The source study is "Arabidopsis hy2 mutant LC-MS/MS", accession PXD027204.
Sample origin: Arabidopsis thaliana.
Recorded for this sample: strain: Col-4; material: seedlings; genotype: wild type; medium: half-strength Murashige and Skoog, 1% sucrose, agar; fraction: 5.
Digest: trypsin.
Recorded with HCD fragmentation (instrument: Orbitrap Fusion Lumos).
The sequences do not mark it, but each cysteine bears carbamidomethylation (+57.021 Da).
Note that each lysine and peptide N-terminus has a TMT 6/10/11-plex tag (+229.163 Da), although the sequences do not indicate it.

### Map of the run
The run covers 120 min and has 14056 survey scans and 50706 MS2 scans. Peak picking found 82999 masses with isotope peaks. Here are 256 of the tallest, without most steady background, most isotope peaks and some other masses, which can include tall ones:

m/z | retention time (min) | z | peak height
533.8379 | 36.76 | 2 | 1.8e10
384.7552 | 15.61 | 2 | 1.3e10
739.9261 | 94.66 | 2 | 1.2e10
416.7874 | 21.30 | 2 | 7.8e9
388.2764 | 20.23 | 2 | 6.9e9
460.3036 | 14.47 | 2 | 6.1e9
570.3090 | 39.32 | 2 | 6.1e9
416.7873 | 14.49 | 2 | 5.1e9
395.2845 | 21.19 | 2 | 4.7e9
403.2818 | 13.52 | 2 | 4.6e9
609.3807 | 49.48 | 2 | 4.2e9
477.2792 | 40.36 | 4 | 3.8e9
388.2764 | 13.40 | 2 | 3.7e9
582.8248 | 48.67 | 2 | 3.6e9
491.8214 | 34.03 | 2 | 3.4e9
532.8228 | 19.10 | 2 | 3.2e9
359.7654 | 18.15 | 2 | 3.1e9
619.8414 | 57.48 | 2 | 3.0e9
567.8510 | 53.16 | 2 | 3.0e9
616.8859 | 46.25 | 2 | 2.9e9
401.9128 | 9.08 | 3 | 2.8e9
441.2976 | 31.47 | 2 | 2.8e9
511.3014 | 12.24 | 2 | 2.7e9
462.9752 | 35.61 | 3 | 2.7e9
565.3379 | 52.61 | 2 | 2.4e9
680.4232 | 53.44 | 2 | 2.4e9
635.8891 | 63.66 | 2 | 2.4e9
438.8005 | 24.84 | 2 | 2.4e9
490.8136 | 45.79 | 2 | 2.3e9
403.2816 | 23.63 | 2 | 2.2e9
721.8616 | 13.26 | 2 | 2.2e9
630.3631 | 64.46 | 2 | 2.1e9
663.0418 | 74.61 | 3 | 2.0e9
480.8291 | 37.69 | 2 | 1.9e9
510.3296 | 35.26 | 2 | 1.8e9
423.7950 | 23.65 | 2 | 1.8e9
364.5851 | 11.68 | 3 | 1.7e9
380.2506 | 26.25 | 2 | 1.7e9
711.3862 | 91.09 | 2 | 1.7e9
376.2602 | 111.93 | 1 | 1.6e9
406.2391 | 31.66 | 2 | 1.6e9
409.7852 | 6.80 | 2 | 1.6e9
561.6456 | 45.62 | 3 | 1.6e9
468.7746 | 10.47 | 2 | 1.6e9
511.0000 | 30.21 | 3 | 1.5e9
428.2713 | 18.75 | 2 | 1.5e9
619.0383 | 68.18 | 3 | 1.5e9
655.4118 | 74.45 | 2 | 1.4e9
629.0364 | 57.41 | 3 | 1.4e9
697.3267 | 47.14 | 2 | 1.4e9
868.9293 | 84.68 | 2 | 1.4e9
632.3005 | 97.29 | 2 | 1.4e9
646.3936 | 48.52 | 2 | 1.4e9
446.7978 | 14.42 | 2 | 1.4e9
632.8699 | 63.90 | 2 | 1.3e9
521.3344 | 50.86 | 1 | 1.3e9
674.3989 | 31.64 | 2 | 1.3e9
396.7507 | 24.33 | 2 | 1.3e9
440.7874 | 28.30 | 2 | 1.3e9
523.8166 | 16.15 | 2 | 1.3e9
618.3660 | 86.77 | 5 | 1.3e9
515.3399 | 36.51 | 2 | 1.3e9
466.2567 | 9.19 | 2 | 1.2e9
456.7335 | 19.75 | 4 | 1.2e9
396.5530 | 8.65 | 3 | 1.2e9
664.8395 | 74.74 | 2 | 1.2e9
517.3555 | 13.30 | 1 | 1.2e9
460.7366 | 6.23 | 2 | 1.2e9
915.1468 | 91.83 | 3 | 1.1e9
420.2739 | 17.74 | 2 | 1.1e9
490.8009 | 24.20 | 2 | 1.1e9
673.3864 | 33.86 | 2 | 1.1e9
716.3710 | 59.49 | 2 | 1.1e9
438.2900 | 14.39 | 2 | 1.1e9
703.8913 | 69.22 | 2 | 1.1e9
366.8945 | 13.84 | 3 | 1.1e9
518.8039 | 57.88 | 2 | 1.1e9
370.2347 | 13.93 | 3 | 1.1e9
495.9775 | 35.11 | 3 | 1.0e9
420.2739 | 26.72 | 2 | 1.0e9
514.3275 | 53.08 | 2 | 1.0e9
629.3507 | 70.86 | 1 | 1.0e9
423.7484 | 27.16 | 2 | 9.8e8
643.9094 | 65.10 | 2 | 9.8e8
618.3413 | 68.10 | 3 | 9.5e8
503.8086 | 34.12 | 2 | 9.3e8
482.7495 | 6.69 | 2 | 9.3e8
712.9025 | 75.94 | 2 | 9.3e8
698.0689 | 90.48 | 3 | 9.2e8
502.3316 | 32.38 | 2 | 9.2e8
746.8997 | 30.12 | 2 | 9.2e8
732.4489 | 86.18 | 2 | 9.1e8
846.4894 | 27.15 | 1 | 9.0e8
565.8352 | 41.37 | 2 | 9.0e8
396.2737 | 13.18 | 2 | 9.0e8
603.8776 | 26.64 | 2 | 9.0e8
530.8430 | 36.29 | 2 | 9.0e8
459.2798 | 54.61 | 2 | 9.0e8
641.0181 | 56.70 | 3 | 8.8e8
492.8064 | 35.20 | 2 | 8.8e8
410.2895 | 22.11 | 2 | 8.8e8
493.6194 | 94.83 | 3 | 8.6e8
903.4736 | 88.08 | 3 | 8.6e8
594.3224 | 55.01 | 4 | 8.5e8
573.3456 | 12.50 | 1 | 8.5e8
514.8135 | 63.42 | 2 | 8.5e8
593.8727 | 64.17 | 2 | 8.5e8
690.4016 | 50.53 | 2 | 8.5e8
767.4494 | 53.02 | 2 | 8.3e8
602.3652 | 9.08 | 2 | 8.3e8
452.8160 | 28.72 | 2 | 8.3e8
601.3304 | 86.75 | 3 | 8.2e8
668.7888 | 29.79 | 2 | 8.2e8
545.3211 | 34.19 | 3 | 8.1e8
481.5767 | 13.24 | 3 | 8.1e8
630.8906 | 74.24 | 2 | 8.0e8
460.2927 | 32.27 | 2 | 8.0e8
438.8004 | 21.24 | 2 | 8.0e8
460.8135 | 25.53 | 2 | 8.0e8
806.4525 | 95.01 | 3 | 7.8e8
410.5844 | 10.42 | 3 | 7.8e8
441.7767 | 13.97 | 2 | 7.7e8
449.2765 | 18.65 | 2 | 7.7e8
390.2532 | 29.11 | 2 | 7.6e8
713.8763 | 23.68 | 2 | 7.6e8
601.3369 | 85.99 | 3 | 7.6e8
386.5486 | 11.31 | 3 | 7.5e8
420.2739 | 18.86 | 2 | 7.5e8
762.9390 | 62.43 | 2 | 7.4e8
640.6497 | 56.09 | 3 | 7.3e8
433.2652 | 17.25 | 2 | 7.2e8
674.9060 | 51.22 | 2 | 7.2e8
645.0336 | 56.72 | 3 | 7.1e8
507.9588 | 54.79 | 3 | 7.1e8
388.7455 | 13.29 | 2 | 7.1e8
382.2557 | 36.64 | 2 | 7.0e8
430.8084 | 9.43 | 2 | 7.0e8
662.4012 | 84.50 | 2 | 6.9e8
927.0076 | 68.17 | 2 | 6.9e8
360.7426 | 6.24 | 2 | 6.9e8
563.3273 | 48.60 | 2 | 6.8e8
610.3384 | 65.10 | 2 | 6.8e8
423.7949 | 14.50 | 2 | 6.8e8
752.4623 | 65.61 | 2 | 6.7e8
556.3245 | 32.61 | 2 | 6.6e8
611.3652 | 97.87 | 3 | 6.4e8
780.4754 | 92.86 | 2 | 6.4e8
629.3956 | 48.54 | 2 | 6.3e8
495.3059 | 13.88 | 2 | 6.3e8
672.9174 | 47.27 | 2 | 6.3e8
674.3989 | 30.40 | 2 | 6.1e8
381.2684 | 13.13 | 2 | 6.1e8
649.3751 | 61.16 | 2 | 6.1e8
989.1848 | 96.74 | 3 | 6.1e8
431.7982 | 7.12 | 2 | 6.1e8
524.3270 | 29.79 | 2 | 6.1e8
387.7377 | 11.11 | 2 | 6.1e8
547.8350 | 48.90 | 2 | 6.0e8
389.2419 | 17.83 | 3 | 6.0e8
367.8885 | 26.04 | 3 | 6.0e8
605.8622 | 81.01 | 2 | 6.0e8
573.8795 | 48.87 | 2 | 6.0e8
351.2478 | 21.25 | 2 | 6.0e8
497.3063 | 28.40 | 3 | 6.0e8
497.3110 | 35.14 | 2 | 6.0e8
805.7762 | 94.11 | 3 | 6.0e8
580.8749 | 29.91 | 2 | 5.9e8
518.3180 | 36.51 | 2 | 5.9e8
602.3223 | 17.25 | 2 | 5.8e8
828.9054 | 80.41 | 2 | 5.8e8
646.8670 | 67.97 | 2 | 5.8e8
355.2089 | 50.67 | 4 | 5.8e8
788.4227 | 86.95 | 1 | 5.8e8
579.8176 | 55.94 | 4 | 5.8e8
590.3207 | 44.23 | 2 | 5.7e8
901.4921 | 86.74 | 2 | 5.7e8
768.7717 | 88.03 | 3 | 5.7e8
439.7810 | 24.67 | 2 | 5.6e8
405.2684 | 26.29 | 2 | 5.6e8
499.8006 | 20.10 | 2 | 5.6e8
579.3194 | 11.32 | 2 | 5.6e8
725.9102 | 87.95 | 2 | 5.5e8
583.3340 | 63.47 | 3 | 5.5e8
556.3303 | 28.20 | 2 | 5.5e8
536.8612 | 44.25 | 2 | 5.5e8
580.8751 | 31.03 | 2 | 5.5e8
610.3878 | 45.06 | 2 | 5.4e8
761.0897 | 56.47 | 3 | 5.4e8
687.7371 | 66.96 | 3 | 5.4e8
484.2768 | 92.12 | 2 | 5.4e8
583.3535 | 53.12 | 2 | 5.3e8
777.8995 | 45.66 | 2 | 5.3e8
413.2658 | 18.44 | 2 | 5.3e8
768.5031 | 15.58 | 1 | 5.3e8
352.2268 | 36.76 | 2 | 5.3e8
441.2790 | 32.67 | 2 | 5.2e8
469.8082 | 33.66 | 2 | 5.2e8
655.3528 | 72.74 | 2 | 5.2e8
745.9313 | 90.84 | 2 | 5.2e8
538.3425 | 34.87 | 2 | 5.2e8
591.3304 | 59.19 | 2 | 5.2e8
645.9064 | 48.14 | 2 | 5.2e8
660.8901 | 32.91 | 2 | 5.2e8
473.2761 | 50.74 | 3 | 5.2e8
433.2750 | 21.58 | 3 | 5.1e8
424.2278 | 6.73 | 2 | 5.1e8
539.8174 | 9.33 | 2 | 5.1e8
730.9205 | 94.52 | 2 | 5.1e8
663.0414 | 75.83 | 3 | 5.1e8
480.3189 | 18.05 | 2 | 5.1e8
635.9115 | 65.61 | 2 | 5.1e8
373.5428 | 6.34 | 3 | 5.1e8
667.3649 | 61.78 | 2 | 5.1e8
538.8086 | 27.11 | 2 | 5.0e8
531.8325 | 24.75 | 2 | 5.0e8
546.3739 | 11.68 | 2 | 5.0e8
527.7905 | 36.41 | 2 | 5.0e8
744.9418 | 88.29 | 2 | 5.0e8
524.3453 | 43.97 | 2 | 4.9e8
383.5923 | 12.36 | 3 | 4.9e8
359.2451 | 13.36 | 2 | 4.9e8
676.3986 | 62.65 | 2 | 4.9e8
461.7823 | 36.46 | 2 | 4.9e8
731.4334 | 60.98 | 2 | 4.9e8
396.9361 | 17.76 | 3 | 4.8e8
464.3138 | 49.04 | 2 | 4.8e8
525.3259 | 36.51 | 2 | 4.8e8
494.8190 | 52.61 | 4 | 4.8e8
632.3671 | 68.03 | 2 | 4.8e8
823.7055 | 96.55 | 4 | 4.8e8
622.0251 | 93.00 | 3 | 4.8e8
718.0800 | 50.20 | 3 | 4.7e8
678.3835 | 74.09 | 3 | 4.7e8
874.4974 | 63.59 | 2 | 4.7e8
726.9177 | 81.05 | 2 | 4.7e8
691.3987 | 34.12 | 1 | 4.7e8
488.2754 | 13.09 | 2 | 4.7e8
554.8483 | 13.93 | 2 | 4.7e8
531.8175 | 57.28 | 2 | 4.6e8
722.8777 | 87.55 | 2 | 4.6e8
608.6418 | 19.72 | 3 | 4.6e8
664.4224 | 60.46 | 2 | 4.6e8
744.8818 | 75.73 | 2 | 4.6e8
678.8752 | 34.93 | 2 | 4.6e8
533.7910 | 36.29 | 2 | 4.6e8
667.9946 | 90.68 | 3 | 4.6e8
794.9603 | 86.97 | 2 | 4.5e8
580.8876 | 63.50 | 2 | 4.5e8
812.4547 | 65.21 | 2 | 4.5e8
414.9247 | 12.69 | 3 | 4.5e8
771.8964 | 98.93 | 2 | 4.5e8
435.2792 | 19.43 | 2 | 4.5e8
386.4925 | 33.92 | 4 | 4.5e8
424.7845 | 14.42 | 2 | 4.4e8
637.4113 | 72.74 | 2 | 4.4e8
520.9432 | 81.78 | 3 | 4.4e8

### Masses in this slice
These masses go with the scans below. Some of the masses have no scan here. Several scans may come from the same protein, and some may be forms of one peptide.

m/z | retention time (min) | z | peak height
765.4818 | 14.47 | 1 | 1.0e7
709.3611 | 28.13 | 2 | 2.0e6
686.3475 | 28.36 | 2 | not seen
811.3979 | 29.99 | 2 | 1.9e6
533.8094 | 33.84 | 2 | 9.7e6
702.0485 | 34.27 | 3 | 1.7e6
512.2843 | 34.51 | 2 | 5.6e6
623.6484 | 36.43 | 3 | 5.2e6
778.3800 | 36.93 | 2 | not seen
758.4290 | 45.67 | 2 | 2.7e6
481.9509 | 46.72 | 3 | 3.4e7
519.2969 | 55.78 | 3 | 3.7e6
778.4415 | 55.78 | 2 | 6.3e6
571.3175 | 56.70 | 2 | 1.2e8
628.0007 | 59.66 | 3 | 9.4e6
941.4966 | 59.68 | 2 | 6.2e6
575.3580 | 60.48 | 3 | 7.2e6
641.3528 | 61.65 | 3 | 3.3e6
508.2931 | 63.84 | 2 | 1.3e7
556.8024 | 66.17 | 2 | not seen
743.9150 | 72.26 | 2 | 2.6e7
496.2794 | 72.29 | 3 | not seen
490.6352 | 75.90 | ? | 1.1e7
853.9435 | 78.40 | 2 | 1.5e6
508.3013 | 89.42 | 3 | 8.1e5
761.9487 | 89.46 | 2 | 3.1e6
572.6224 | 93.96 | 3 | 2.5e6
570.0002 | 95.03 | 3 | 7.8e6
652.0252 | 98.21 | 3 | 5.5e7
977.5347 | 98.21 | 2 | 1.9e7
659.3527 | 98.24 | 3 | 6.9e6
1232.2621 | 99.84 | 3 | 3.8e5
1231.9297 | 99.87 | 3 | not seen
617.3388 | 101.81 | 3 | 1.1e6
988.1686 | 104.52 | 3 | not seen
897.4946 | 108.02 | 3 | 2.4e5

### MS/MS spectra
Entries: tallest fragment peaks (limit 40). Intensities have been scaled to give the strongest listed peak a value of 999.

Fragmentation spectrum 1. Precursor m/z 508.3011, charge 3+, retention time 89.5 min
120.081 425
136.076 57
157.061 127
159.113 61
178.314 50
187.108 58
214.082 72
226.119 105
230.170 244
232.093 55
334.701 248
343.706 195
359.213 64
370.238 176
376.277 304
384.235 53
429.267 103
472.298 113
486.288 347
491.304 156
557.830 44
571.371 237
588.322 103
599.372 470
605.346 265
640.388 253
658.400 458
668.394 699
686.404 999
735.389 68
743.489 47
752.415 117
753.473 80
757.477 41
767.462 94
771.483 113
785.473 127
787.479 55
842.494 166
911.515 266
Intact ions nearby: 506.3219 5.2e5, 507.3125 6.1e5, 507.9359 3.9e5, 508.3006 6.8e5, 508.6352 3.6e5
Marked peaks: y1 = 376.277 | y2 = 491.304 | y3 = 605.346 | y4 = 752.415 | b1 = 359.213 | b2 = 472.298 | b3 = 571.371 | b4 = 658.400 | b5 = 771.483 | y3-NH3 = 588.322 | y4-NH3 = 735.389 | b4-H2O = 640.388 | b5-H2O = 753.473 | a5 = 743.489 | immonium F = 120.081 | whole tag = 230.170
Candidate: ELVSIFNDK
Probability: 99%
Runners-up: none in contention

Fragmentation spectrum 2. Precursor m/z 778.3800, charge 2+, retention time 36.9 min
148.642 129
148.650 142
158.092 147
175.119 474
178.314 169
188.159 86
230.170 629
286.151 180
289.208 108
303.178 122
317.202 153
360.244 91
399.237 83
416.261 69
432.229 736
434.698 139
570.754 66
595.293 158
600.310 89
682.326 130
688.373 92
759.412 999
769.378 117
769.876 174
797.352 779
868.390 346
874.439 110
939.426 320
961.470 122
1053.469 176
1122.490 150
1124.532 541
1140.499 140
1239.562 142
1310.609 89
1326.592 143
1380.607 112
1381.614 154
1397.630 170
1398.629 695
Marked peaks: y1 = 175.119 | y3 = 303.178 | y4 = 416.261 | y7 = 688.373 | y8 = 759.412 | y9 = 874.439 | y10 = 961.470 | y11 = 1124.532 | y12 = 1239.562 | b1 = 317.202 | b2 = 432.229 | b3 = 595.293 | b4 = 682.326 | b5 = 797.352 | b6 = 868.390 | b7 = 939.426 | b8 = 1053.469 | b9 = 1140.499 | b11 = 1310.609 | y1-NH3 = 158.092 | y3-NH3 = 286.151 | y4-NH3 = 399.237 | y6-NH3 = 600.310 | b9-H2O = 1122.490 | a1 = 289.208 | p-H2O++ = 769.378 | whole tag = 230.170 | p-H2O++ isotope = 769.876
Candidate: SDYSDAANSIGAR
Probability: 99%
Runners-up: none in contention

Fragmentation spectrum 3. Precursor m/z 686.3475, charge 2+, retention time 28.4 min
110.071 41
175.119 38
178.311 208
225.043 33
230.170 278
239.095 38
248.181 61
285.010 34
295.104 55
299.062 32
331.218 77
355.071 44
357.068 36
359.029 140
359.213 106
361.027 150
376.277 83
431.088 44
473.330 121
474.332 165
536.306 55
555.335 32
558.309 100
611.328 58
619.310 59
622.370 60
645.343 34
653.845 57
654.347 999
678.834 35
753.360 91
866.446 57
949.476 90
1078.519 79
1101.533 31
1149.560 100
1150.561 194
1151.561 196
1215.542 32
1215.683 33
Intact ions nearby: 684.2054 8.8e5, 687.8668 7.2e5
Marked peaks: y1 = 376.277 | y2 = 536.306 | y4 = 753.360 | y5 = 866.446 | b1 = 359.213 | y6-CH4SO = 949.476 | b3-CH4SO = 555.335 | a1 = 331.218 | p-CH4SO++ = 654.347 | whole tag = 230.170
Candidate: EM[Oxidation]LGCCK
Probability: 85%
Runners-up: anything else - 15%

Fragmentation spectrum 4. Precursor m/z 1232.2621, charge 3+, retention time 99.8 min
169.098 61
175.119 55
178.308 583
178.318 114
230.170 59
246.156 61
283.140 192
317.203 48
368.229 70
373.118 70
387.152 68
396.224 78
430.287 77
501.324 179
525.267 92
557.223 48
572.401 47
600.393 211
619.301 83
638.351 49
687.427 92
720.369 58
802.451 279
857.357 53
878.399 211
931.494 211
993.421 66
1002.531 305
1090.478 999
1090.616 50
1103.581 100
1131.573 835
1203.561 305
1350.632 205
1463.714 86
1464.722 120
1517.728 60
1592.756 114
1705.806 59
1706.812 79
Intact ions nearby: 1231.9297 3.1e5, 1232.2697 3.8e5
Marked peaks: y1 = 175.119 | y2 = 246.156 | y5 = 619.301 | y7 = 878.399 | y8 = 993.421 | y9 = 1090.478 | y10 = 1203.561 | y11 = 1350.632 | y12 = 1463.714 | y13 = 1592.756 | b1 = 317.203 | b2 = 430.287 | b3 = 501.324 | b4 = 600.393 | b5 = 687.427 | b6 = 802.451 | b7 = 931.494 | b8 = 1002.531 | b9 = 1131.573 | b13 = 1517.728 | b15 = 1705.806 | a4 = 572.401 | a9 = 1103.581 | internal PA = 169.098 | internal PAN = 283.140 | internal PDC = 373.118 | internal PSSD = 387.152 | internal PANI = 396.224 | internal PANIE = 525.267 | internal PANIEL = 638.351 | whole tag = 230.170 | y12 isotope = 1464.722 | b15 isotope = 1706.812
Candidate: SLAVSDEAEPSSDTSPANIELFLPDCVCNVAR at M+2
Probability: 95%
Runners-up: none in contention

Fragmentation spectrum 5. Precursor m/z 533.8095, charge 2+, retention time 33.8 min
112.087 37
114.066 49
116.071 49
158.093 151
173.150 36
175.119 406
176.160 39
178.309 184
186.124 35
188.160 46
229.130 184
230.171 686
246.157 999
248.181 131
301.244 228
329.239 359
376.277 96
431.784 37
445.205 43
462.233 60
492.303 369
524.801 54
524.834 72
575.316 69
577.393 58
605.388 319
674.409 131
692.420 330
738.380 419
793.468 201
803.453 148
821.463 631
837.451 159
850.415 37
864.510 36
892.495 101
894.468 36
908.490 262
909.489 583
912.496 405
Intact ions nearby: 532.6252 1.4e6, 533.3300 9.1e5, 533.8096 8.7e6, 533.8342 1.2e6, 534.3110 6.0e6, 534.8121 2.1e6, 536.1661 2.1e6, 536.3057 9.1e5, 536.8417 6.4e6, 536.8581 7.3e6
Marked peaks: y1 = 175.119 | y2 = 246.157 | y4 = 462.233 | y5 = 575.316 | y6 = 738.380 | b1 = 329.239 | b2 = 492.303 | b3 = 605.388 | b4 = 692.420 | b5 = 821.463 | b6 = 892.495 | y1-NH3 = 158.093 | y2-NH3 = 229.130 | y4-NH3 = 445.205 | b4-H2O = 674.409 | b5-H2O = 803.453 | a1 = 301.244 | a3 = 577.393 | a5 = 793.468 | a6 = 864.510 | p-H2O++ = 524.801 | immonium R-NH3 = 112.087 | whole tag = 230.171
Candidate: VYISEAR
Probability: 99%
Runners-up: none in contention

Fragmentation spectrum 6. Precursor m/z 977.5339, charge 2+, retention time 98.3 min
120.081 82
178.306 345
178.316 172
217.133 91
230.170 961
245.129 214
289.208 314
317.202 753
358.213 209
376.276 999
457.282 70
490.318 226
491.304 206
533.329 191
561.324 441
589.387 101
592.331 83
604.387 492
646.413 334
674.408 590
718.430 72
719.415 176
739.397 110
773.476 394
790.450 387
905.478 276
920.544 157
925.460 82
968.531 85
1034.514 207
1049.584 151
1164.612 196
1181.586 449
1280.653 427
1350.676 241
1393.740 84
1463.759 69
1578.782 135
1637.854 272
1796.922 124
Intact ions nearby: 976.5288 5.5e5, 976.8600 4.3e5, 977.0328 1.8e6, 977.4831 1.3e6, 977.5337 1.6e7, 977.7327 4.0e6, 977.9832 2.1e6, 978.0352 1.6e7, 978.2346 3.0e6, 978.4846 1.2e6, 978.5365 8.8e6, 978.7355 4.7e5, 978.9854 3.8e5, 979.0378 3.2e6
Marked peaks: y1 = 376.276 | y2 = 491.304 | y3 = 604.387 | y4 = 719.415 | y5 = 790.450 | y6 = 905.478 | y7 = 1034.514 | y8 = 1181.586 | y9 = 1280.653 | y10 = 1393.740 | y12 = 1637.854 | b1 = 317.202 | b3 = 561.324 | b4 = 674.408 | b5 = 773.476 | b6 = 920.544 | b7 = 1049.584 | b8 = 1164.612 | b10 = 1350.676 | b11 = 1463.759 | b12 = 1578.782 | a1 = 289.208 | a3 = 533.329 | a4 = 646.413 | p-H2O++ = 968.531 | internal PF-CO = 217.133 | internal PF = 245.129 | internal PFI = 358.213 | internal PFIV = 457.282 | immonium F = 120.081 | whole tag = 230.170
Candidate: SPFIVFEDADIDK
Probability: 99%
Runners-up: none in contention

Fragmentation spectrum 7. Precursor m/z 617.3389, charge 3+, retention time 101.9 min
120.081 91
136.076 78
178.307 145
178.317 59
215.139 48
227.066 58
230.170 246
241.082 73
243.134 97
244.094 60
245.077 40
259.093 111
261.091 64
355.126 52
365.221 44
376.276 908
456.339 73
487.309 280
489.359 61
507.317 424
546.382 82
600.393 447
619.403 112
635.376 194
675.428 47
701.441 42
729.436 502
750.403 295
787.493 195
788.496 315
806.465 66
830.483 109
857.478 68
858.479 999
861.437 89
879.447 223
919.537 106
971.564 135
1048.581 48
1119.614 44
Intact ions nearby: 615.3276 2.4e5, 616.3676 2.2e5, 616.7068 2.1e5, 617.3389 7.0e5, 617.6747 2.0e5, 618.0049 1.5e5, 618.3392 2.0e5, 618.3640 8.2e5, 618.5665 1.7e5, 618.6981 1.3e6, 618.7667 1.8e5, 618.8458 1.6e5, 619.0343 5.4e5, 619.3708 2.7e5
Marked peaks: y1 = 376.276 | y2 = 507.317 | y3 = 635.376 | y4 = 750.403 | y5 = 879.447 | b3 = 487.309 | b4 = 600.393 | b5 = 729.436 | b6 = 858.479 | b7 = 971.564 | y5-H2O = 861.437 | a5 = 701.441 | a6 = 830.483 | internal IE-CO = 215.139 | internal ED-H2O = 227.066 | internal EE-H2O = 241.082 | internal IE = 243.134 | internal DQ = 244.094 | internal ED = 245.077 | internal EE = 259.093 | whole tag = 230.170
Candidate: GSLIEEIEDQMK
Probability: 99%
Runners-up: none in contention

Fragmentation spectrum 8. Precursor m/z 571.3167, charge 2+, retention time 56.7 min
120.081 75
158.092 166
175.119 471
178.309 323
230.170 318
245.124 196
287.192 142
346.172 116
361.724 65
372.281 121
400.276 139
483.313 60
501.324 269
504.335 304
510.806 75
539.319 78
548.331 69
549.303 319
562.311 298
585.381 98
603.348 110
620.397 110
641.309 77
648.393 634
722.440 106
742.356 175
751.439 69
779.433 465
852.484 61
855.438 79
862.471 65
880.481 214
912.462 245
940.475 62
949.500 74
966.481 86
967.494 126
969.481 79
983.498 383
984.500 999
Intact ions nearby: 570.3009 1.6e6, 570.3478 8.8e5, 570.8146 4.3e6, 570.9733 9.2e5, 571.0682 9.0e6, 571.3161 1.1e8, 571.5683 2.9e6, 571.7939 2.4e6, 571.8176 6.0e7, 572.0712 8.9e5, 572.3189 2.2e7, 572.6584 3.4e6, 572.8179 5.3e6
Marked peaks: y1 = 175.119 | y5 = 641.309 | y6 = 742.356 | y7 = 855.438 | b1 = 287.192 | b2 = 400.276 | b3 = 501.324 | b4 = 648.393 | b5 = 779.433 | b6 = 880.481 | y1-NH3 = 158.092 | y2-NH3 = 245.124 | y3-NH3 = 346.172 | b3-H2O = 483.313 | b6-H2O = 862.471 | b7-H2O = 949.500 | a2 = 372.281 | a4 = 620.397 | a5 = 751.439 | a6 = 852.484 | p-H2O++ = 562.311 | immonium F = 120.081 | whole tag = 230.170
Candidate: GITFMTSR
Probability: 99%
Runners-up: none in contention

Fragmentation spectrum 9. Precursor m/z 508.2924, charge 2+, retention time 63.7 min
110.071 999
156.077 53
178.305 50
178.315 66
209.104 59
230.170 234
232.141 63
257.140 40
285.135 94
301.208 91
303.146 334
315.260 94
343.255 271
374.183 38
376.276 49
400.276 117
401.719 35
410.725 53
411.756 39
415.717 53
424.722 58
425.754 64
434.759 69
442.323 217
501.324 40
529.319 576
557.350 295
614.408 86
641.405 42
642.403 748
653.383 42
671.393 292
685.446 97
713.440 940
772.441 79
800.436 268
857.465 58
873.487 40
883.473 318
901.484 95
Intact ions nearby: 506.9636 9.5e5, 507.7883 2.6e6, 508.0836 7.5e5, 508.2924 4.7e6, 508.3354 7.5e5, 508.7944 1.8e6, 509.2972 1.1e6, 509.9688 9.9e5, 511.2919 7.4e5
Marked peaks: y2 = 303.146 | y3 = 374.183 | b1 = 301.208 | b2 = 400.276 | b3 = 529.319 | b4 = 642.403 | b5 = 713.440 | b6++ = 425.754 | y2-H2O = 285.135 | a3 = 501.324 | a4 = 614.408 | a5 = 685.446 | internal AH = 209.104 | immonium H = 110.071 | whole tag = 230.170
Candidate: AVELAHF
Probability: 99%
Runners-up: none in contention

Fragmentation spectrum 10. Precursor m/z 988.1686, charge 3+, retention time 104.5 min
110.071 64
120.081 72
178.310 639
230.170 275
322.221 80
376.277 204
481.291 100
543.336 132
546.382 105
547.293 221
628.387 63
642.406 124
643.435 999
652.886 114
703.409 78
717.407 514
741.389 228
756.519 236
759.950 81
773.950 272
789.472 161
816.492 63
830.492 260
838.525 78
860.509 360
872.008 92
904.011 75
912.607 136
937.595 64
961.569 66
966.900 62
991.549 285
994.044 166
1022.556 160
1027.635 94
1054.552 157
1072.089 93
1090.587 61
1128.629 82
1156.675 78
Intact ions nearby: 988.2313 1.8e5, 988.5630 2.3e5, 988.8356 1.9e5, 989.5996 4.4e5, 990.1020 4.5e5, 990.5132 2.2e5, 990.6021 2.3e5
Marked peaks: no ion series assigned
Candidate: not identified

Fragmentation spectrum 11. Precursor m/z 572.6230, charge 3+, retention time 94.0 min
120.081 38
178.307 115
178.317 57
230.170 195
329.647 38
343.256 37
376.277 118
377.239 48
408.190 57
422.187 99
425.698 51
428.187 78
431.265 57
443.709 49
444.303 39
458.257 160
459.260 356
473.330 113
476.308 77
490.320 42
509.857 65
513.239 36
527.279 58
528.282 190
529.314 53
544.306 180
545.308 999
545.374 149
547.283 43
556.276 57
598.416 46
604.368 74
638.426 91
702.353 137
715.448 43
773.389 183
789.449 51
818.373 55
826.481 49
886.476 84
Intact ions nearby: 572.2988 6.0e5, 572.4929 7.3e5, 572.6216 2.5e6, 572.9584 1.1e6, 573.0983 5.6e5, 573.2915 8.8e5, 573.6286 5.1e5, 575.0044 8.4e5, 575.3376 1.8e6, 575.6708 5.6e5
Marked peaks: no ion series assigned
Candidate: no confident match

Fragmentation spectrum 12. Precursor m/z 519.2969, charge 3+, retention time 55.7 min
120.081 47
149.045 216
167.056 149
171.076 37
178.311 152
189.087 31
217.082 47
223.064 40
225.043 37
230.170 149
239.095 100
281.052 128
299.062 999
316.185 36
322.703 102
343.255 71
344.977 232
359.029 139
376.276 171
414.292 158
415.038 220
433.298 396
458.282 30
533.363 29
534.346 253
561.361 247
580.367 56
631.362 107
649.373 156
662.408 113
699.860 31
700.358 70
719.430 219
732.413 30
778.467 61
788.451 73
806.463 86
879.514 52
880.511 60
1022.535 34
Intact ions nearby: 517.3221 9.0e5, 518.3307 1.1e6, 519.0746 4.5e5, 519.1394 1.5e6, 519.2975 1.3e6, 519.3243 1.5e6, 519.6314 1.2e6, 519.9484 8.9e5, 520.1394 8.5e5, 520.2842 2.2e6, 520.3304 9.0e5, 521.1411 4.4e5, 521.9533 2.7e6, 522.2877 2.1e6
Marked peaks: y1 = 376.276 | y2 = 433.298 | y3 = 534.346 | y4 = 649.373 | b1 = 343.255 | b2 = 414.292 | b3 = 561.361 | b4 = 662.408 | b5 = 719.430 | b6 = 806.463 | b8 = 1022.535 | y4-H2O = 631.362 | y4-H2O++ = 316.185 | y5-H2O = 732.413 | b6-H2O = 788.451 | a3 = 533.363 | a6 = 778.467 | internal ST-H2O = 171.076 | internal ST = 189.087 | internal TD = 217.082 | immonium F = 120.081 | whole tag = 230.170
Candidate: LAFTGSTDTGK
Probability: 99%
Runners-up: none in contention

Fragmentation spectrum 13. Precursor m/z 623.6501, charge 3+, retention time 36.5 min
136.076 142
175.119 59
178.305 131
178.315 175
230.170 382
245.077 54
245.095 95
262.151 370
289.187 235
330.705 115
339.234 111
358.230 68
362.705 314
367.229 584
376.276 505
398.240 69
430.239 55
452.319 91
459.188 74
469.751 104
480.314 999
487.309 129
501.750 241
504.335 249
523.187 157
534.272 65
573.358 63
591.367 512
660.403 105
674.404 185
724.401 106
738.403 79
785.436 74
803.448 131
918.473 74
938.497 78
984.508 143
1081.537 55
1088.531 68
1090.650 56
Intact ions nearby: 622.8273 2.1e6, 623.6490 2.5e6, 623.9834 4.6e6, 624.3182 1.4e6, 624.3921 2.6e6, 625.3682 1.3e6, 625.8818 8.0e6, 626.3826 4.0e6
Marked peaks: y1 = 376.276 | y2 = 504.335 | y3 = 591.367 | y4 = 738.403 | b1 = 367.229 | b2 = 480.314 | b3++ = 289.187 | b4 = 724.401 | b4++ = 362.705 | b6++ = 501.750 | y2-NH3 = 487.309 | y3-H2O = 573.358 | y4-CH4SO = 674.404 | y5-CH4SO = 803.448 | y6-CH4SO = 918.473 | y7-CH4SO = 1081.537 | b4-CH4SO = 660.403 | b6-CH4SO = 938.497 | a1 = 339.234 | a2 = 452.319 | internal DE = 245.077 | internal PM[Oxidation] = 245.095 | internal PM[Oxidation]YD = 523.187 | immonium Y = 136.076 | whole tag = 230.170
Candidate: HLPM[Oxidation]YDEM[Oxidation]SQK
Probability: 99%
Runners-up: none in contention

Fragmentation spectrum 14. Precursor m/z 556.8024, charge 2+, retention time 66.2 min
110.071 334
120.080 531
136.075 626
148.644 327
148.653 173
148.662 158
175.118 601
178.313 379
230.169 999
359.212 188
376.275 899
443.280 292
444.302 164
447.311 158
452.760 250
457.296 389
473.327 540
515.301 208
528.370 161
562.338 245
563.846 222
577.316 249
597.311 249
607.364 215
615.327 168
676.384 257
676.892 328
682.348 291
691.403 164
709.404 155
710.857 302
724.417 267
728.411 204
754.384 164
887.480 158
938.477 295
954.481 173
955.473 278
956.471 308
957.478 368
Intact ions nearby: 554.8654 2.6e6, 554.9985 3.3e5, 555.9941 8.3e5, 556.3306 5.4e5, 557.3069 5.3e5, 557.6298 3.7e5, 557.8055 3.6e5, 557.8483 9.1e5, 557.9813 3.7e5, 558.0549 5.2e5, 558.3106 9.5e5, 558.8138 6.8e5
Marked peaks: y1 = 175.118 | y6 = 754.384 | b1 = 359.212 | b3 = 577.316 | b4 = 676.384 | b6 = 938.477 | immonium F = 120.080 | whole tag = 230.169
Candidate: EFAVFDR
Probability: 50%
Runners-up: anything else - 50%

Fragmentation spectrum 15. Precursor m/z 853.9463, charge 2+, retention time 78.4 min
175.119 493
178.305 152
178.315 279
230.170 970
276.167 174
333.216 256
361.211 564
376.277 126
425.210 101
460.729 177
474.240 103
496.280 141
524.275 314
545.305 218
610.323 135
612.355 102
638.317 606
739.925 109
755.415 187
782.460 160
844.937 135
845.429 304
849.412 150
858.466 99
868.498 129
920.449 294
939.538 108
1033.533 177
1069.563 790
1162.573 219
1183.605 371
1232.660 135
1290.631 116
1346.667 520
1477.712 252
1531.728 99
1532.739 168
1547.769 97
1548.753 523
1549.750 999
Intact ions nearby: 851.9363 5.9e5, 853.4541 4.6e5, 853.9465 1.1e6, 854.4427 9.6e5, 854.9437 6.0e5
Marked peaks: y1 = 175.119 | y4 = 545.305 | y7 = 858.466 | y9 = 1069.563 | y10 = 1183.605 | y11 = 1346.667 | b1 = 361.211 | b2 = 524.275 | b3 = 638.317 | b5 = 849.412 | b6 = 920.449 | b7 = 1033.533 | b8 = 1162.573 | b9 = 1290.631 | a1 = 333.216 | a2 = 496.280 | a3 = 610.323 | p-H2O++ = 844.937 | p-NH3++ = 845.429 | whole tag = 230.170
Candidate: MYNPNALEQLER
Probability: 90%
Runners-up: none in contention

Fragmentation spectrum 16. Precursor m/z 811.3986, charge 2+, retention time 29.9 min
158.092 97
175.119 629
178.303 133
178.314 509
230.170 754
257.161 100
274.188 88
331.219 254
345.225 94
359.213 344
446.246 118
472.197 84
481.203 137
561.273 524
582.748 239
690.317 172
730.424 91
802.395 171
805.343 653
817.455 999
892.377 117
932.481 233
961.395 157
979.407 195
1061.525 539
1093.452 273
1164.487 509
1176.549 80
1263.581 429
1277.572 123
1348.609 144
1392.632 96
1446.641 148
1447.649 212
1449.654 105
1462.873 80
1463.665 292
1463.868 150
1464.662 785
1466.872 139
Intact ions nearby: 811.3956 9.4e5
Marked peaks: y1 = 175.119 | y2 = 274.188 | y3 = 345.225 | y7 = 730.424 | y8 = 817.455 | y9 = 932.481 | y10 = 1061.525 | y11 = 1176.549 | y12 = 1263.581 | b1 = 359.213 | b2 = 446.246 | b3 = 561.273 | b4 = 690.317 | b5 = 805.343 | b6 = 892.377 | b7 = 979.407 | b8 = 1093.452 | b9 = 1164.487 | b10 = 1277.572 | b11 = 1348.609 | y1-NH3 = 158.092 | y2-NH3 = 257.161 | b7-H2O = 961.395 | a1 = 331.219 | p-H2O++ = 802.395 | whole tag = 230.170
Candidate: ESDEDSSNALAVR
Probability: 99%
Runners-up: none in contention

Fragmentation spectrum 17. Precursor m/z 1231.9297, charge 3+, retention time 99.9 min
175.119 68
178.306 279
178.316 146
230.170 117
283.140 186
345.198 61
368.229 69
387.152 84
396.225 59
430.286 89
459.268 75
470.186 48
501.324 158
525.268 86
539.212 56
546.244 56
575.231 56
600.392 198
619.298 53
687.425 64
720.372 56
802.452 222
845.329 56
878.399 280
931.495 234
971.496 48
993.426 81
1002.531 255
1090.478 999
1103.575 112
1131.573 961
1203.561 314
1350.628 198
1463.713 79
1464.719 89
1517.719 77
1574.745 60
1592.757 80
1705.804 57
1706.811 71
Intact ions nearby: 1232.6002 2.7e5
Marked peaks: y1 = 175.119 | y4 = 459.268 | y5 = 619.298 | y7 = 878.399 | y8 = 993.426 | y9 = 1090.478 | y10 = 1203.561 | y11 = 1350.628 | y12 = 1463.713 | y13 = 1592.757 | b2 = 430.286 | b3 = 501.324 | b4 = 600.392 | b5 = 687.425 | b6 = 802.452 | b7 = 931.495 | b8 = 1002.531 | b9 = 1131.573 | b13 = 1517.719 | b15 = 1705.804 | y13-H2O = 1574.745 | a9 = 1103.575 | internal PAN = 283.140 | internal PSSD = 387.152 | internal PANI = 396.225 | internal PANIE = 525.268 | internal PSSDTS = 575.231 | whole tag = 230.170 | y12 isotope = 1464.719 | b15 isotope = 1706.811
Candidate: SLAVSDEAEPSSDTSPANIELFLPDCVCNVAR at M+1
Probability: 98%
Runners-up: none in contention

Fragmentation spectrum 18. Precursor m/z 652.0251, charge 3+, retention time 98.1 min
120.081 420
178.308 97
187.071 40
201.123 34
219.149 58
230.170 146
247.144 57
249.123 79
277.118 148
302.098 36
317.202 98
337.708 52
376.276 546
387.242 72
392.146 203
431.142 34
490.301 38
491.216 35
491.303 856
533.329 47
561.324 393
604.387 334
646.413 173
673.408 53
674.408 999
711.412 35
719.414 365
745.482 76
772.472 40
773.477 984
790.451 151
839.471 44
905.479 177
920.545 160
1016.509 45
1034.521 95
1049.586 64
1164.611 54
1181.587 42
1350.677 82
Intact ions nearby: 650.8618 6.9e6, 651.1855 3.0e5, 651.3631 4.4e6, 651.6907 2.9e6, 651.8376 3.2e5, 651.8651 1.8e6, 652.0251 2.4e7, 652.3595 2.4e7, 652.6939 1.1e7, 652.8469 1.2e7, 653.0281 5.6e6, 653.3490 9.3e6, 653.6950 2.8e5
Same neutral mass as scan 6, at another charge and at about the same time. Recurring here: scan 6's y1, y2, y3, y4, y5, y6, y7 and y8.
Marked peaks: y1 = 376.276 | y2 = 491.303 | y3 = 604.387 | y4 = 719.414 | y5 = 790.451 | y6 = 905.479 | y7 = 1034.521 | y8 = 1181.587 | b1 = 317.202 | b3 = 561.324 | b4 = 674.408 | b5 = 773.477 | b6 = 920.545 | b7 = 1049.586 | b8 = 1164.611 | b10 = 1350.677 | y7-H2O = 1016.509 | a3 = 533.329 | a4 = 646.413 | a5 = 745.482 | internal DA = 187.071 | internal VF-CO = 219.149 | internal VF = 247.144 | internal FE-CO = 249.123 | internal FE = 277.118 | internal DAD = 302.098 | internal FED = 392.146 | internal EDAD = 431.142 | internal VFED = 491.216 | immonium F = 120.081 | whole tag = 230.170
Candidate: SPFIVFEDADIDK
Probability: 99%
Runners-up: none in contention

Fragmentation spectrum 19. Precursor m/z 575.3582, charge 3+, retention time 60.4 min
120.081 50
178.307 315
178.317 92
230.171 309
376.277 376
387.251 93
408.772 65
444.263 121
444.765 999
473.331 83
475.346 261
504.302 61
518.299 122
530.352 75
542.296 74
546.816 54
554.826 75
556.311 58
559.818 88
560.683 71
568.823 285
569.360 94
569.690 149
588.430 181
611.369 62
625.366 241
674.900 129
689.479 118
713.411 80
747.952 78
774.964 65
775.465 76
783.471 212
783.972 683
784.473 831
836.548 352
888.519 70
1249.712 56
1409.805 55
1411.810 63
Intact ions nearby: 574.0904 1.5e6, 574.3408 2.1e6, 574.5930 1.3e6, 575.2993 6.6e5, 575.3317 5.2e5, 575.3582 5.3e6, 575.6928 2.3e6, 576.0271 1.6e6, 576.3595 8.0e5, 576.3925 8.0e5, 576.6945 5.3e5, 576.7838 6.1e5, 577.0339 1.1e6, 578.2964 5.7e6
Marked peaks: y1 = 376.277 | y2 = 475.346 | y3 = 588.430 | y4 = 689.479 | y5 = 836.548 | b3++ = 387.251 | b4 = 888.519 | b4++ = 444.765 | b5++ = 518.299 | b6++ = 568.823 | b7 = 1249.712 | b7++ = 625.366 | b8++ = 674.900 | b6-H2O++ = 559.818 | p-H2O+++ = 569.360 | immonium F = 120.081 | whole tag = 230.171 | p-H2O+++ isotope = 569.690
Candidate: KGEDFTLVK
Probability: 99%
Runners-up: none in contention

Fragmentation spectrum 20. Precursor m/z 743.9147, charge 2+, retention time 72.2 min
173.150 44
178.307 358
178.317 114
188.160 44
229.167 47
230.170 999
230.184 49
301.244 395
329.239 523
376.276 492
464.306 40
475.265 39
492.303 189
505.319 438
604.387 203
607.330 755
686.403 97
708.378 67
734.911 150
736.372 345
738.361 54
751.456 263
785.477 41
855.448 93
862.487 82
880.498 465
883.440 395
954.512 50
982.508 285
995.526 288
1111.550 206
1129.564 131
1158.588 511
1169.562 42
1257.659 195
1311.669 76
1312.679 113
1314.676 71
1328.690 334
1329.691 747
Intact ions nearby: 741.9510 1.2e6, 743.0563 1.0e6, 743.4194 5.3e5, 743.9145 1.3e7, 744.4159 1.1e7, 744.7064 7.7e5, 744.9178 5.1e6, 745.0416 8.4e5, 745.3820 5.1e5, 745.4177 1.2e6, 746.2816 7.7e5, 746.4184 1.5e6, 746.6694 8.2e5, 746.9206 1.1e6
Marked peaks: y1 = 376.276 | y2 = 505.319 | y3 = 604.387 | y4 = 751.456 | y5 = 880.498 | y6 = 995.526 | y7 = 1158.588 | b1 = 329.239 | b2 = 492.303 | b3 = 607.330 | b4 = 736.372 | b5 = 883.440 | b6 = 982.508 | b7 = 1111.550 | y5-H2O = 862.487 | a1 = 301.244 | a2 = 464.306 | a4 = 708.378 | a5 = 855.448 | a6 = 954.512 | p-H2O++ = 734.911 | whole tag = 230.170
Candidate: VYDEFVEK
Probability: 99%
Runners-up: none in contention

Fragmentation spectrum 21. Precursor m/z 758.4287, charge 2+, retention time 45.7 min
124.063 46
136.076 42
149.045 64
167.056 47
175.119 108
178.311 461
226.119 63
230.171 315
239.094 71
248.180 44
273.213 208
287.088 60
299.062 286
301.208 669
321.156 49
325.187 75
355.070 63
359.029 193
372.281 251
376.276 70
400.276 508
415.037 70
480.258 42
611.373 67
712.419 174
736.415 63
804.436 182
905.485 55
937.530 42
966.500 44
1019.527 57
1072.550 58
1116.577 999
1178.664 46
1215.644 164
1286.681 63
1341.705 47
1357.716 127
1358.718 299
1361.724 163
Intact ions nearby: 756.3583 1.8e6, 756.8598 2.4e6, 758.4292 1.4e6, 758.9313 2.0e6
Marked peaks: y1 = 175.119 | y4 = 480.258 | y7 = 804.436 | y8 = 905.485 | y9 = 1019.527 | y10 = 1116.577 | y11 = 1215.644 | b1 = 301.208 | b2 = 400.276 | b4 = 611.373 | b5 = 712.419 | b7 = 937.530 | b10 = 1178.664 | y2-NH3 = 321.156 | a1 = 273.213 | a2 = 372.281 | internal PQ = 226.119 | internal PQV = 325.187 | immonium Y = 136.076 | whole tag = 230.171
Candidate: AVPNTPQVAAYR
Probability: 99%
Runners-up: none in contention

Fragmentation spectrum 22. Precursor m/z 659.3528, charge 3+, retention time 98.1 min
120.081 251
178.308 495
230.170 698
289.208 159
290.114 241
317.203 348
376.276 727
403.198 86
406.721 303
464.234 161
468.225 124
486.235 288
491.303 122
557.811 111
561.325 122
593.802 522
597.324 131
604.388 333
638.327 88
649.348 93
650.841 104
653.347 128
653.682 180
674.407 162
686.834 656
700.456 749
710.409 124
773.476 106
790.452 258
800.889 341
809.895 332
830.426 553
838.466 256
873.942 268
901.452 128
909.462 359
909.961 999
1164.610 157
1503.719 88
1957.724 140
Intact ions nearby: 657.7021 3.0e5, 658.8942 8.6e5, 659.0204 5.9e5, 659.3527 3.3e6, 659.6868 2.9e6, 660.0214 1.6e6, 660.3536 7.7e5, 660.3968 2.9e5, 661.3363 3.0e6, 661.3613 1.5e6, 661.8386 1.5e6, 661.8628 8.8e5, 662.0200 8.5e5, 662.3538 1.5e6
Compared with scan 18, the neutral mass is about 21.98 Da heavier. The peaks in common include that scan's b1, b3, b4, b5, y1, y2, y3 and y5.
Marked peaks: y1 = 376.276 | y2 = 491.303 | y3 = 604.388 | y5 = 790.452 | y6++ = 464.234 | y12++ = 830.426 | b1 = 317.203 | b3 = 561.325 | b4 = 674.407 | b5 = 773.476 | a1 = 289.208 | p-H2O+++ = 653.347 | p-NH3+++ = 653.682 | immonium F = 120.081 | whole tag = 230.170
Candidate: SPFIVFEDADIDK plus a sodium ion in place of a proton (+21.982 Da), site not determined
Probability: 90%
Runners-up: none in contention

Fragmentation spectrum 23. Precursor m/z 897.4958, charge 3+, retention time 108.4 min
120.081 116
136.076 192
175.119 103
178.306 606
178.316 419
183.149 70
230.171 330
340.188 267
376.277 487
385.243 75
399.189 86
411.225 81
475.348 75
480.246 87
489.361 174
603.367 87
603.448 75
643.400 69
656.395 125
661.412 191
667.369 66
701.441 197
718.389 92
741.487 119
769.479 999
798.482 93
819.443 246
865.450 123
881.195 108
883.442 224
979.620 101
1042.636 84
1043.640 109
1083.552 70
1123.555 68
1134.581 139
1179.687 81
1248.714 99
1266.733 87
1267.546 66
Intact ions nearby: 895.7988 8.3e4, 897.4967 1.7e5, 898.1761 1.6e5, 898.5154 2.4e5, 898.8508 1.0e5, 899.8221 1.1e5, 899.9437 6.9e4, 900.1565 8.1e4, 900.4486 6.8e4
Marked peaks: y1 = 376.277 | y4 = 667.369 | y6 = 883.442 | y8 = 1083.552 | b5 = 656.395 | b6 = 769.479 | b8 = 979.620 | b10 = 1179.687 | b11 = 1266.733 | y4-CH4SO = 603.367 | y6-CH4SO = 819.443 | y9-CH4SO = 1134.581 | b11-H2O = 1248.714 | a6 = 741.487 | internal PLE = 340.188 | internal ASLL = 385.243 | internal PLEA = 411.225 | whole tag = 230.171
Candidate: VGNVGLPLEASLLDSITDGSM[Oxidation]K
Probability: 90%
Runners-up: none in contention

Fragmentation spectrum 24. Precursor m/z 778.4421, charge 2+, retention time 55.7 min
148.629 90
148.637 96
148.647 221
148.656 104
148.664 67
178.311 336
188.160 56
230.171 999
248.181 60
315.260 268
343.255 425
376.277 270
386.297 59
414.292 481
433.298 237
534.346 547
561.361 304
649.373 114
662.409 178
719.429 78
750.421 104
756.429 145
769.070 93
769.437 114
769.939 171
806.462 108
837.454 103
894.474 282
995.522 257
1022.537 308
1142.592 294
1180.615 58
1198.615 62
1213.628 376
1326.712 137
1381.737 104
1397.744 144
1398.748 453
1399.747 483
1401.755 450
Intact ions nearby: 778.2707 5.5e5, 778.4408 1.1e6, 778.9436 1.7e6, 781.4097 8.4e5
Same neutral mass as scan 12, at another charge and at about the same time. Recurring here: scan 12's b4, b5, b6, b8, y1, y2, y3 and y4.
Marked peaks: y1 = 376.277 | y2 = 433.298 | y3 = 534.346 | y4 = 649.373 | y5 = 750.421 | y6 = 837.454 | y7 = 894.474 | y8 = 995.522 | y9 = 1142.592 | y10 = 1213.628 | b1 = 343.255 | b2 = 414.292 | b3 = 561.361 | b4 = 662.409 | b5 = 719.429 | b6 = 806.462 | b8 = 1022.537 | b10 = 1180.615 | a1 = 315.260 | a2 = 386.297 | p-H2O++ = 769.437 | whole tag = 230.171 | p-H2O++ isotope = 769.939
Candidate: LAFTGSTDTGK
Probability: 99%
Runners-up: none in contention

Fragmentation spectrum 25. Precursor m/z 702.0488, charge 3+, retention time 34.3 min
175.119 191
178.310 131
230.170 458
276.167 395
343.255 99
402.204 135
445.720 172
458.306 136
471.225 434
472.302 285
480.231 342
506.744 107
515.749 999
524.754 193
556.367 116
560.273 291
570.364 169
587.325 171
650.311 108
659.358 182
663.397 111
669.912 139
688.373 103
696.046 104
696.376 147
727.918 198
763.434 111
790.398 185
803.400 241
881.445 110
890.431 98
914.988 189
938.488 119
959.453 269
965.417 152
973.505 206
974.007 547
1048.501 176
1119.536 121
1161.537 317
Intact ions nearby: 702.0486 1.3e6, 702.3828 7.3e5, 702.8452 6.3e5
Marked peaks: y1 = 175.119 | y2 = 276.167 | y6 = 650.311 | y9 = 965.417 | y11 = 1161.537 | y14++ = 881.445 | b1 = 343.255 | b2 = 472.302 | b6++ = 570.364 | b8++ = 663.397 | b9++ = 727.918 | b10++ = 763.434 | b13++ = 914.988 | p-H2O+++ = 696.046 | p-NH3+++ = 696.376 | whole tag = 230.170
Candidate: LENKPVGEEASSETR
Probability: 99%
Runners-up: none in contention

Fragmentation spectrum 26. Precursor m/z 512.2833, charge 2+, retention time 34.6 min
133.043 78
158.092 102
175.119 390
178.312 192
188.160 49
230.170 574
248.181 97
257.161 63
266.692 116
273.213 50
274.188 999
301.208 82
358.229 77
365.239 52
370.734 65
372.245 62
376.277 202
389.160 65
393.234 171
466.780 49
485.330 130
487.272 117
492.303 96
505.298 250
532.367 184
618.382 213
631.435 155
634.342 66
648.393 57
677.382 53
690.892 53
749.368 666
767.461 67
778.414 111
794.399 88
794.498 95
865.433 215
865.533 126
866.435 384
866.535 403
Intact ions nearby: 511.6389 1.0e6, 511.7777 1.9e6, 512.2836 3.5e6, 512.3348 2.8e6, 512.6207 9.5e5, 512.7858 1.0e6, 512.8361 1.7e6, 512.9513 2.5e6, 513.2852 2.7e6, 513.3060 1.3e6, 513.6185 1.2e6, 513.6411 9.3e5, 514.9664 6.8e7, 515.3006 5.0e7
Marked peaks: y1 = 175.119 | b2 = 358.229 | b3 = 505.298 | b4 = 618.382 | b5 = 778.414 | y1-NH3 = 158.092 | y3-NH3 = 389.160 | immonium C(cam) = 133.043 | whole tag = 230.170
Candidate: GAFICAR
Probability: 85%
Runners-up: anything else - 15%

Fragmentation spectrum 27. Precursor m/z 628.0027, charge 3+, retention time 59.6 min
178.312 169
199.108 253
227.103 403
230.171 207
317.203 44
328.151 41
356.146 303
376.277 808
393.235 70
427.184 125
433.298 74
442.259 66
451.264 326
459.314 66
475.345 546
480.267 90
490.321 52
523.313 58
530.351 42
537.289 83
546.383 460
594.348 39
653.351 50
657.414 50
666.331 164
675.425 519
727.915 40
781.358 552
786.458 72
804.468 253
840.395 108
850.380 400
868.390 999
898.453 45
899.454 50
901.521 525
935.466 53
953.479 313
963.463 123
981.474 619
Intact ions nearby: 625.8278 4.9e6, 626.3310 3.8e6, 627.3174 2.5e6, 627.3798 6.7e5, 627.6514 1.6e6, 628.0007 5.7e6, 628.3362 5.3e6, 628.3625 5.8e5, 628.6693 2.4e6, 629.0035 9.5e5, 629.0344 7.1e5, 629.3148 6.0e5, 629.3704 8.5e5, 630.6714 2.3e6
Marked peaks: y1 = 376.277 | y2 = 475.345 | y3 = 546.383 | y4 = 675.425 | y5 = 804.468 | y6 = 901.521 | y6++ = 451.264 | b1 = 317.203 | b2 = 480.267 | b3 = 537.289 | b4 = 666.331 | b5 = 781.358 | b6 = 868.390 | b7 = 981.474 | y4-H2O = 657.414 | y5-H2O = 786.458 | y6-H2O++ = 442.259 | b6-H2O = 850.380 | b7-H2O = 963.463 | a6 = 840.395 | a7 = 953.479 | internal PE-CO = 199.108 | internal PE = 227.103 | internal PEE = 356.146 | internal PEEA = 427.184 | whole tag = 230.171
Candidate: SYGEDSLPEEAVK
Probability: 99%
Runners-up: none in contention

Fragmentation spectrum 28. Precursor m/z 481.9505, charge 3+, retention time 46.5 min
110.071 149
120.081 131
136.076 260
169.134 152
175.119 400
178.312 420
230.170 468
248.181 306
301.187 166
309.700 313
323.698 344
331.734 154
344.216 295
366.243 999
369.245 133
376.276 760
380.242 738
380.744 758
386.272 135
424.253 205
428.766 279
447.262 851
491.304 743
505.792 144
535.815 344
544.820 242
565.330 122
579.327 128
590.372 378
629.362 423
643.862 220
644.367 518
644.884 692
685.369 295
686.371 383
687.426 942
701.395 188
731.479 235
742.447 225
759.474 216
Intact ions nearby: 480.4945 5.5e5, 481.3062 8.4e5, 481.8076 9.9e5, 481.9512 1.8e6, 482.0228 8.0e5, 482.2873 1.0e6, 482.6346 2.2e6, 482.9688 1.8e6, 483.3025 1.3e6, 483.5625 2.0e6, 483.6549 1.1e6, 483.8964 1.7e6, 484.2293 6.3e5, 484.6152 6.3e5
Marked peaks: no ion series assigned
Candidate: unknown

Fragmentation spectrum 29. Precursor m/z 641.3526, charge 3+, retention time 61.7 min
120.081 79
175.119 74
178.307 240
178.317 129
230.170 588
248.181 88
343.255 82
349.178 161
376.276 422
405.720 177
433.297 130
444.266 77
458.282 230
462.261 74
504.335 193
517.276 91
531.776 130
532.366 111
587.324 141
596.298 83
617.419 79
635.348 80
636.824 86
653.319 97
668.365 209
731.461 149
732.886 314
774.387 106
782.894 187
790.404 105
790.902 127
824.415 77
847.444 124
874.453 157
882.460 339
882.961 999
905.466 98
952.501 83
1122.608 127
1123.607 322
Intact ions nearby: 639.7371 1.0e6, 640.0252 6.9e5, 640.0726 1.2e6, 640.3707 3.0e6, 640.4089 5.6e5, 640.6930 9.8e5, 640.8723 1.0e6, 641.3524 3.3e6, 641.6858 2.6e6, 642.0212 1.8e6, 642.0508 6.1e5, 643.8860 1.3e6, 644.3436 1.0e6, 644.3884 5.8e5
Marked peaks: y1 = 376.276 | y2 = 504.335 | y3 = 617.419 | y4 = 731.461 | y9++ = 668.365 | y10++ = 732.886 | y11++ = 790.404 | b1 = 343.255 | b2 = 458.282 | b3 = 587.324 | b7++ = 531.776 | b8++ = 596.298 | b9++ = 653.319 | p-H2O+++ = 635.348 | immonium F = 120.081 | whole tag = 230.170 | y11++ isotope = 790.902
Candidate: LDEFGRDENLQK
Probability: 99%
Runners-up: none in contention

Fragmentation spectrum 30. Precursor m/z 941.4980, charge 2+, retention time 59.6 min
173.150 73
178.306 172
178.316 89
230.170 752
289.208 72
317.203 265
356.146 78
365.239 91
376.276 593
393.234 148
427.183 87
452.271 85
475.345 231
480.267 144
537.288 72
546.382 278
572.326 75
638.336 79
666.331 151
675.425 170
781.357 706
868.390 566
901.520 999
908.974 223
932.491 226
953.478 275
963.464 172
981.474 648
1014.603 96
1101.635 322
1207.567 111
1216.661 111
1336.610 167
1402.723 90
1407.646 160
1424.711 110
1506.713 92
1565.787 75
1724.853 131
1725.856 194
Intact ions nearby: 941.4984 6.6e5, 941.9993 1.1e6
Same neutral mass as scan 27, in a different charge state and at about the same time. The peaks in common include scan 27's b5, b6, b7, y1, y2, y3, y4 and y6.
Marked peaks: y1 = 376.276 | y2 = 475.345 | y3 = 546.382 | y4 = 675.425 | y6 = 901.520 | y7 = 1014.603 | y8 = 1101.635 | y9 = 1216.661 | y11 = 1402.723 | y12 = 1565.787 | b1 = 317.203 | b2 = 480.267 | b3 = 537.288 | b4 = 666.331 | b5 = 781.357 | b6 = 868.390 | b7 = 981.474 | b9 = 1207.567 | b10 = 1336.610 | b11 = 1407.646 | b12 = 1506.713 | b7-H2O = 963.464 | a1 = 289.208 | a2 = 452.271 | a4 = 638.336 | a7 = 953.478 | p-H2O++ = 932.491 | internal PEE = 356.146 | internal PEEA = 427.183 | whole tag = 230.170
Candidate: SYGEDSLPEEAVK
Probability: 99%
Runners-up: none in contention

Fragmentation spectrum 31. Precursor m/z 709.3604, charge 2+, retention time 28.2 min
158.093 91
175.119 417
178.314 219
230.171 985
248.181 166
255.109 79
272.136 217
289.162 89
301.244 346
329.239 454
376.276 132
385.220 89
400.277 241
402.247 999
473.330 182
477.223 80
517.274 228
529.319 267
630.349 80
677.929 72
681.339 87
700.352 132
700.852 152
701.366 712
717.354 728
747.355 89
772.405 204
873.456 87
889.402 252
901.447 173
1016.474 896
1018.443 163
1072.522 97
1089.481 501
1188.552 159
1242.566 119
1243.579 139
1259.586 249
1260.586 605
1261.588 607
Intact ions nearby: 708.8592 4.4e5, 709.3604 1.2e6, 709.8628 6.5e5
Marked peaks: y1 = 175.119 | y2 = 289.162 | y3 = 402.247 | y4 = 517.274 | y6 = 717.354 | y8 = 889.402 | y9 = 1018.443 | y10 = 1089.481 | b1 = 329.239 | b2 = 400.277 | b3 = 529.319 | b5 = 701.366 | b6 = 772.405 | b7 = 901.447 | b8 = 1016.474 | y1-NH3 = 158.093 | y2-NH3 = 272.136 | y3-NH3 = 385.220 | a1 = 301.244 | a7 = 873.456 | p-H2O++ = 700.352 | p-NH3++ = 700.852 | whole tag = 230.171
Candidate: VAEGDAEDINR
Probability: 99%
Runners-up: none in contention

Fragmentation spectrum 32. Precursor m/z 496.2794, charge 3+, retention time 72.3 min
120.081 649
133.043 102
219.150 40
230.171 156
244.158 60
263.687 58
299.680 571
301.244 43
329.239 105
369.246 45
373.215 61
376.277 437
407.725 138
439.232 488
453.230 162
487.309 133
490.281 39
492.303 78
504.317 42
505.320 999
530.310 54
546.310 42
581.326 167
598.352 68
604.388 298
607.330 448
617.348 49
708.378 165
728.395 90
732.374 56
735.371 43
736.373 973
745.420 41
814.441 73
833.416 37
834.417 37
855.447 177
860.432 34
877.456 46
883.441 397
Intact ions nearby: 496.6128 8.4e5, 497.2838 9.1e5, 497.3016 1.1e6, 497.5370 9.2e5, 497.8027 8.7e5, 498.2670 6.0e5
Same neutral mass as scan 20, in a different charge state and at about the same time. The peaks in common include scan 20's b1, b2, b3, b4, b5, y1, y2 and y3.
Marked peaks: y1 = 376.277 | y2 = 505.320 | y3 = 604.388 | b1 = 329.239 | b2 = 492.303 | b3 = 607.330 | b4 = 736.373 | b5 = 883.441 | y2-H2O = 487.309 | y2-H2O++ = 244.158 | a1 = 301.244 | a4 = 708.378 | a5 = 855.447 | p-H2O+++ = 490.281 | immonium F = 120.081 | whole tag = 230.171
Candidate: VYDEFVEK
Probability: 99%
Runners-up: none in contention

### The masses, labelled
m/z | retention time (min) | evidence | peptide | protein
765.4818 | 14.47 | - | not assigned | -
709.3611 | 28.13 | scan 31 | VAEGDAEDINR | ALDH2B4
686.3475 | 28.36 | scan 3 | EM[Oxidation]LGCCK | FTCD-L
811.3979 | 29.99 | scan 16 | ESDEDSSNALAVR | UPL1 (or a close relative)
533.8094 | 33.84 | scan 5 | VYISEAR | FTCD-L
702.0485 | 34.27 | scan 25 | LENKPVGEEASSETR | UPL1
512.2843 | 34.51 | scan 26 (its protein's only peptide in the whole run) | GAFICAR | ChlADR2 (rests on one peptide)
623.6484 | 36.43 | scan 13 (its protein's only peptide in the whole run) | HLPM[Oxidation]YDEM[Oxidation]SQK | ADK1 (rests on one peptide)
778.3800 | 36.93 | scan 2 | SDYSDAANSIGAR | TYRAAT2
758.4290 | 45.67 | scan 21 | AVPNTPQVAAYR | ILP1
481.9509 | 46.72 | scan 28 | not assigned | -
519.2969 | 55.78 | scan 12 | LAFTGSTDTGK | ALDH2B4
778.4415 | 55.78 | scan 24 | LAFTGSTDTGK | ALDH2B4
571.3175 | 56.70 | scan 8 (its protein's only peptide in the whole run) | GITFMTSR | FKBP16-4 (rests on one peptide)
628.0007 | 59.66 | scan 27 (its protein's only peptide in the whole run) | SYGEDSLPEEAVK | At1g56220 (rests on one peptide)
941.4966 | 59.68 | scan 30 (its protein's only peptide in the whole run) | SYGEDSLPEEAVK | At1g56220 (rests on one peptide)
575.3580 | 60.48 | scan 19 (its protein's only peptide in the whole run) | KGEDFTLVK | At1g47380 (rests on one peptide)
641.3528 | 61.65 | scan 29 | LDEFGRDENLQK | ILP1
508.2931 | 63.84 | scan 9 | AVELAHF | ALDH2B4 (or a close relative)
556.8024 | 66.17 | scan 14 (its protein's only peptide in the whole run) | EFAVFDR (uncertain) | NPC2 (or a close relative), if the peptide is right (rests on one peptide)
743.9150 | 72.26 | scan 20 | VYDEFVEK | ALDH2B4 (or a close relative)
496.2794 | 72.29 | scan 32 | VYDEFVEK | ALDH2B4 (or a close relative)
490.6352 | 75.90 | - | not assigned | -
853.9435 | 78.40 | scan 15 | MYNPNALEQLER | TYRAAT2
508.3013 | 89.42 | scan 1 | ELVSIFNDK | UPL1 (or a close relative)
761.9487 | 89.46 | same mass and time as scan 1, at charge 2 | ELVSIFNDK | UPL1 (or a close relative)
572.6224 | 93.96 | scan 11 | not assigned | -
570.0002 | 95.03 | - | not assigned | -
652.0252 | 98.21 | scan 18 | SPFIVFEDADIDK | ALDH2B4
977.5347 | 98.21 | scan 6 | SPFIVFEDADIDK | ALDH2B4
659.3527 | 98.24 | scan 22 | SPFIVFEDADIDK with a sodium ion in place of a proton (+21.982 Da); the site is not settled | ALDH2B4
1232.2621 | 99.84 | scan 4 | SLAVSDEAEPSSDTSPANIELFLPDCVCNVAR at M+2 | UPL1 (or a close relative)
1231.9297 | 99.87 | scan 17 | SLAVSDEAEPSSDTSPANIELFLPDCVCNVAR at M+1 | UPL1 (or a close relative)
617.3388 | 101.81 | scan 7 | GSLIEEIEDQMK | ILP1
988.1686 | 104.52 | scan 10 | not assigned | -
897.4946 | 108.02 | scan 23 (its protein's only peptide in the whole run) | VGNVGLPLEASLLDSITDGSM[Oxidation]K | RCC1-like domain-containing protein (A0A654G938) (rests on one peptide)

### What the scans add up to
- Scans 1, 4, 16, 17 and 25: 4 peptides of E3 ubiquitin-protein ligase UPL1 (UPL1, Q8GY23). These scans cover residues 696-727, 905-917, 2984-2998 and 3544-3552 of its 3681 residues. 3 of the peptides could also come from a close relative.
- Scans 2 and 15: 2 peptides of Arogenate dehydrogenase 2, chloroplastic (TYRAAT2, Q9LMR3). These scans cover residues 90-102 and 285-296 of its 358 residues.
- Scans 3 and 5: 2 peptides of Formiminotransferase cyclodeaminase-like protein (FTCD-L, Q9SKT4). These scans cover residues 4-17 of its 297 residues.
- Scans 6, 9, 12, 18, 20, 22, 24, 31 and 32: 5 peptides of Aldehyde dehydrogenase family 2 member B4, mitochondrial (ALDH2B4, Q9SU63). These scans cover residues 89-99, 278-288, 310-329 and 351-358 of its 538 residues. 2 of the peptides could also come from a close relative.
- Scans 7, 21 and 29: 3 peptides of Transcriptional repressor ILP1 (ILP1, Q9FNN3). These scans cover residues 430-441, 511-522 and 759-770 of its 908 residues.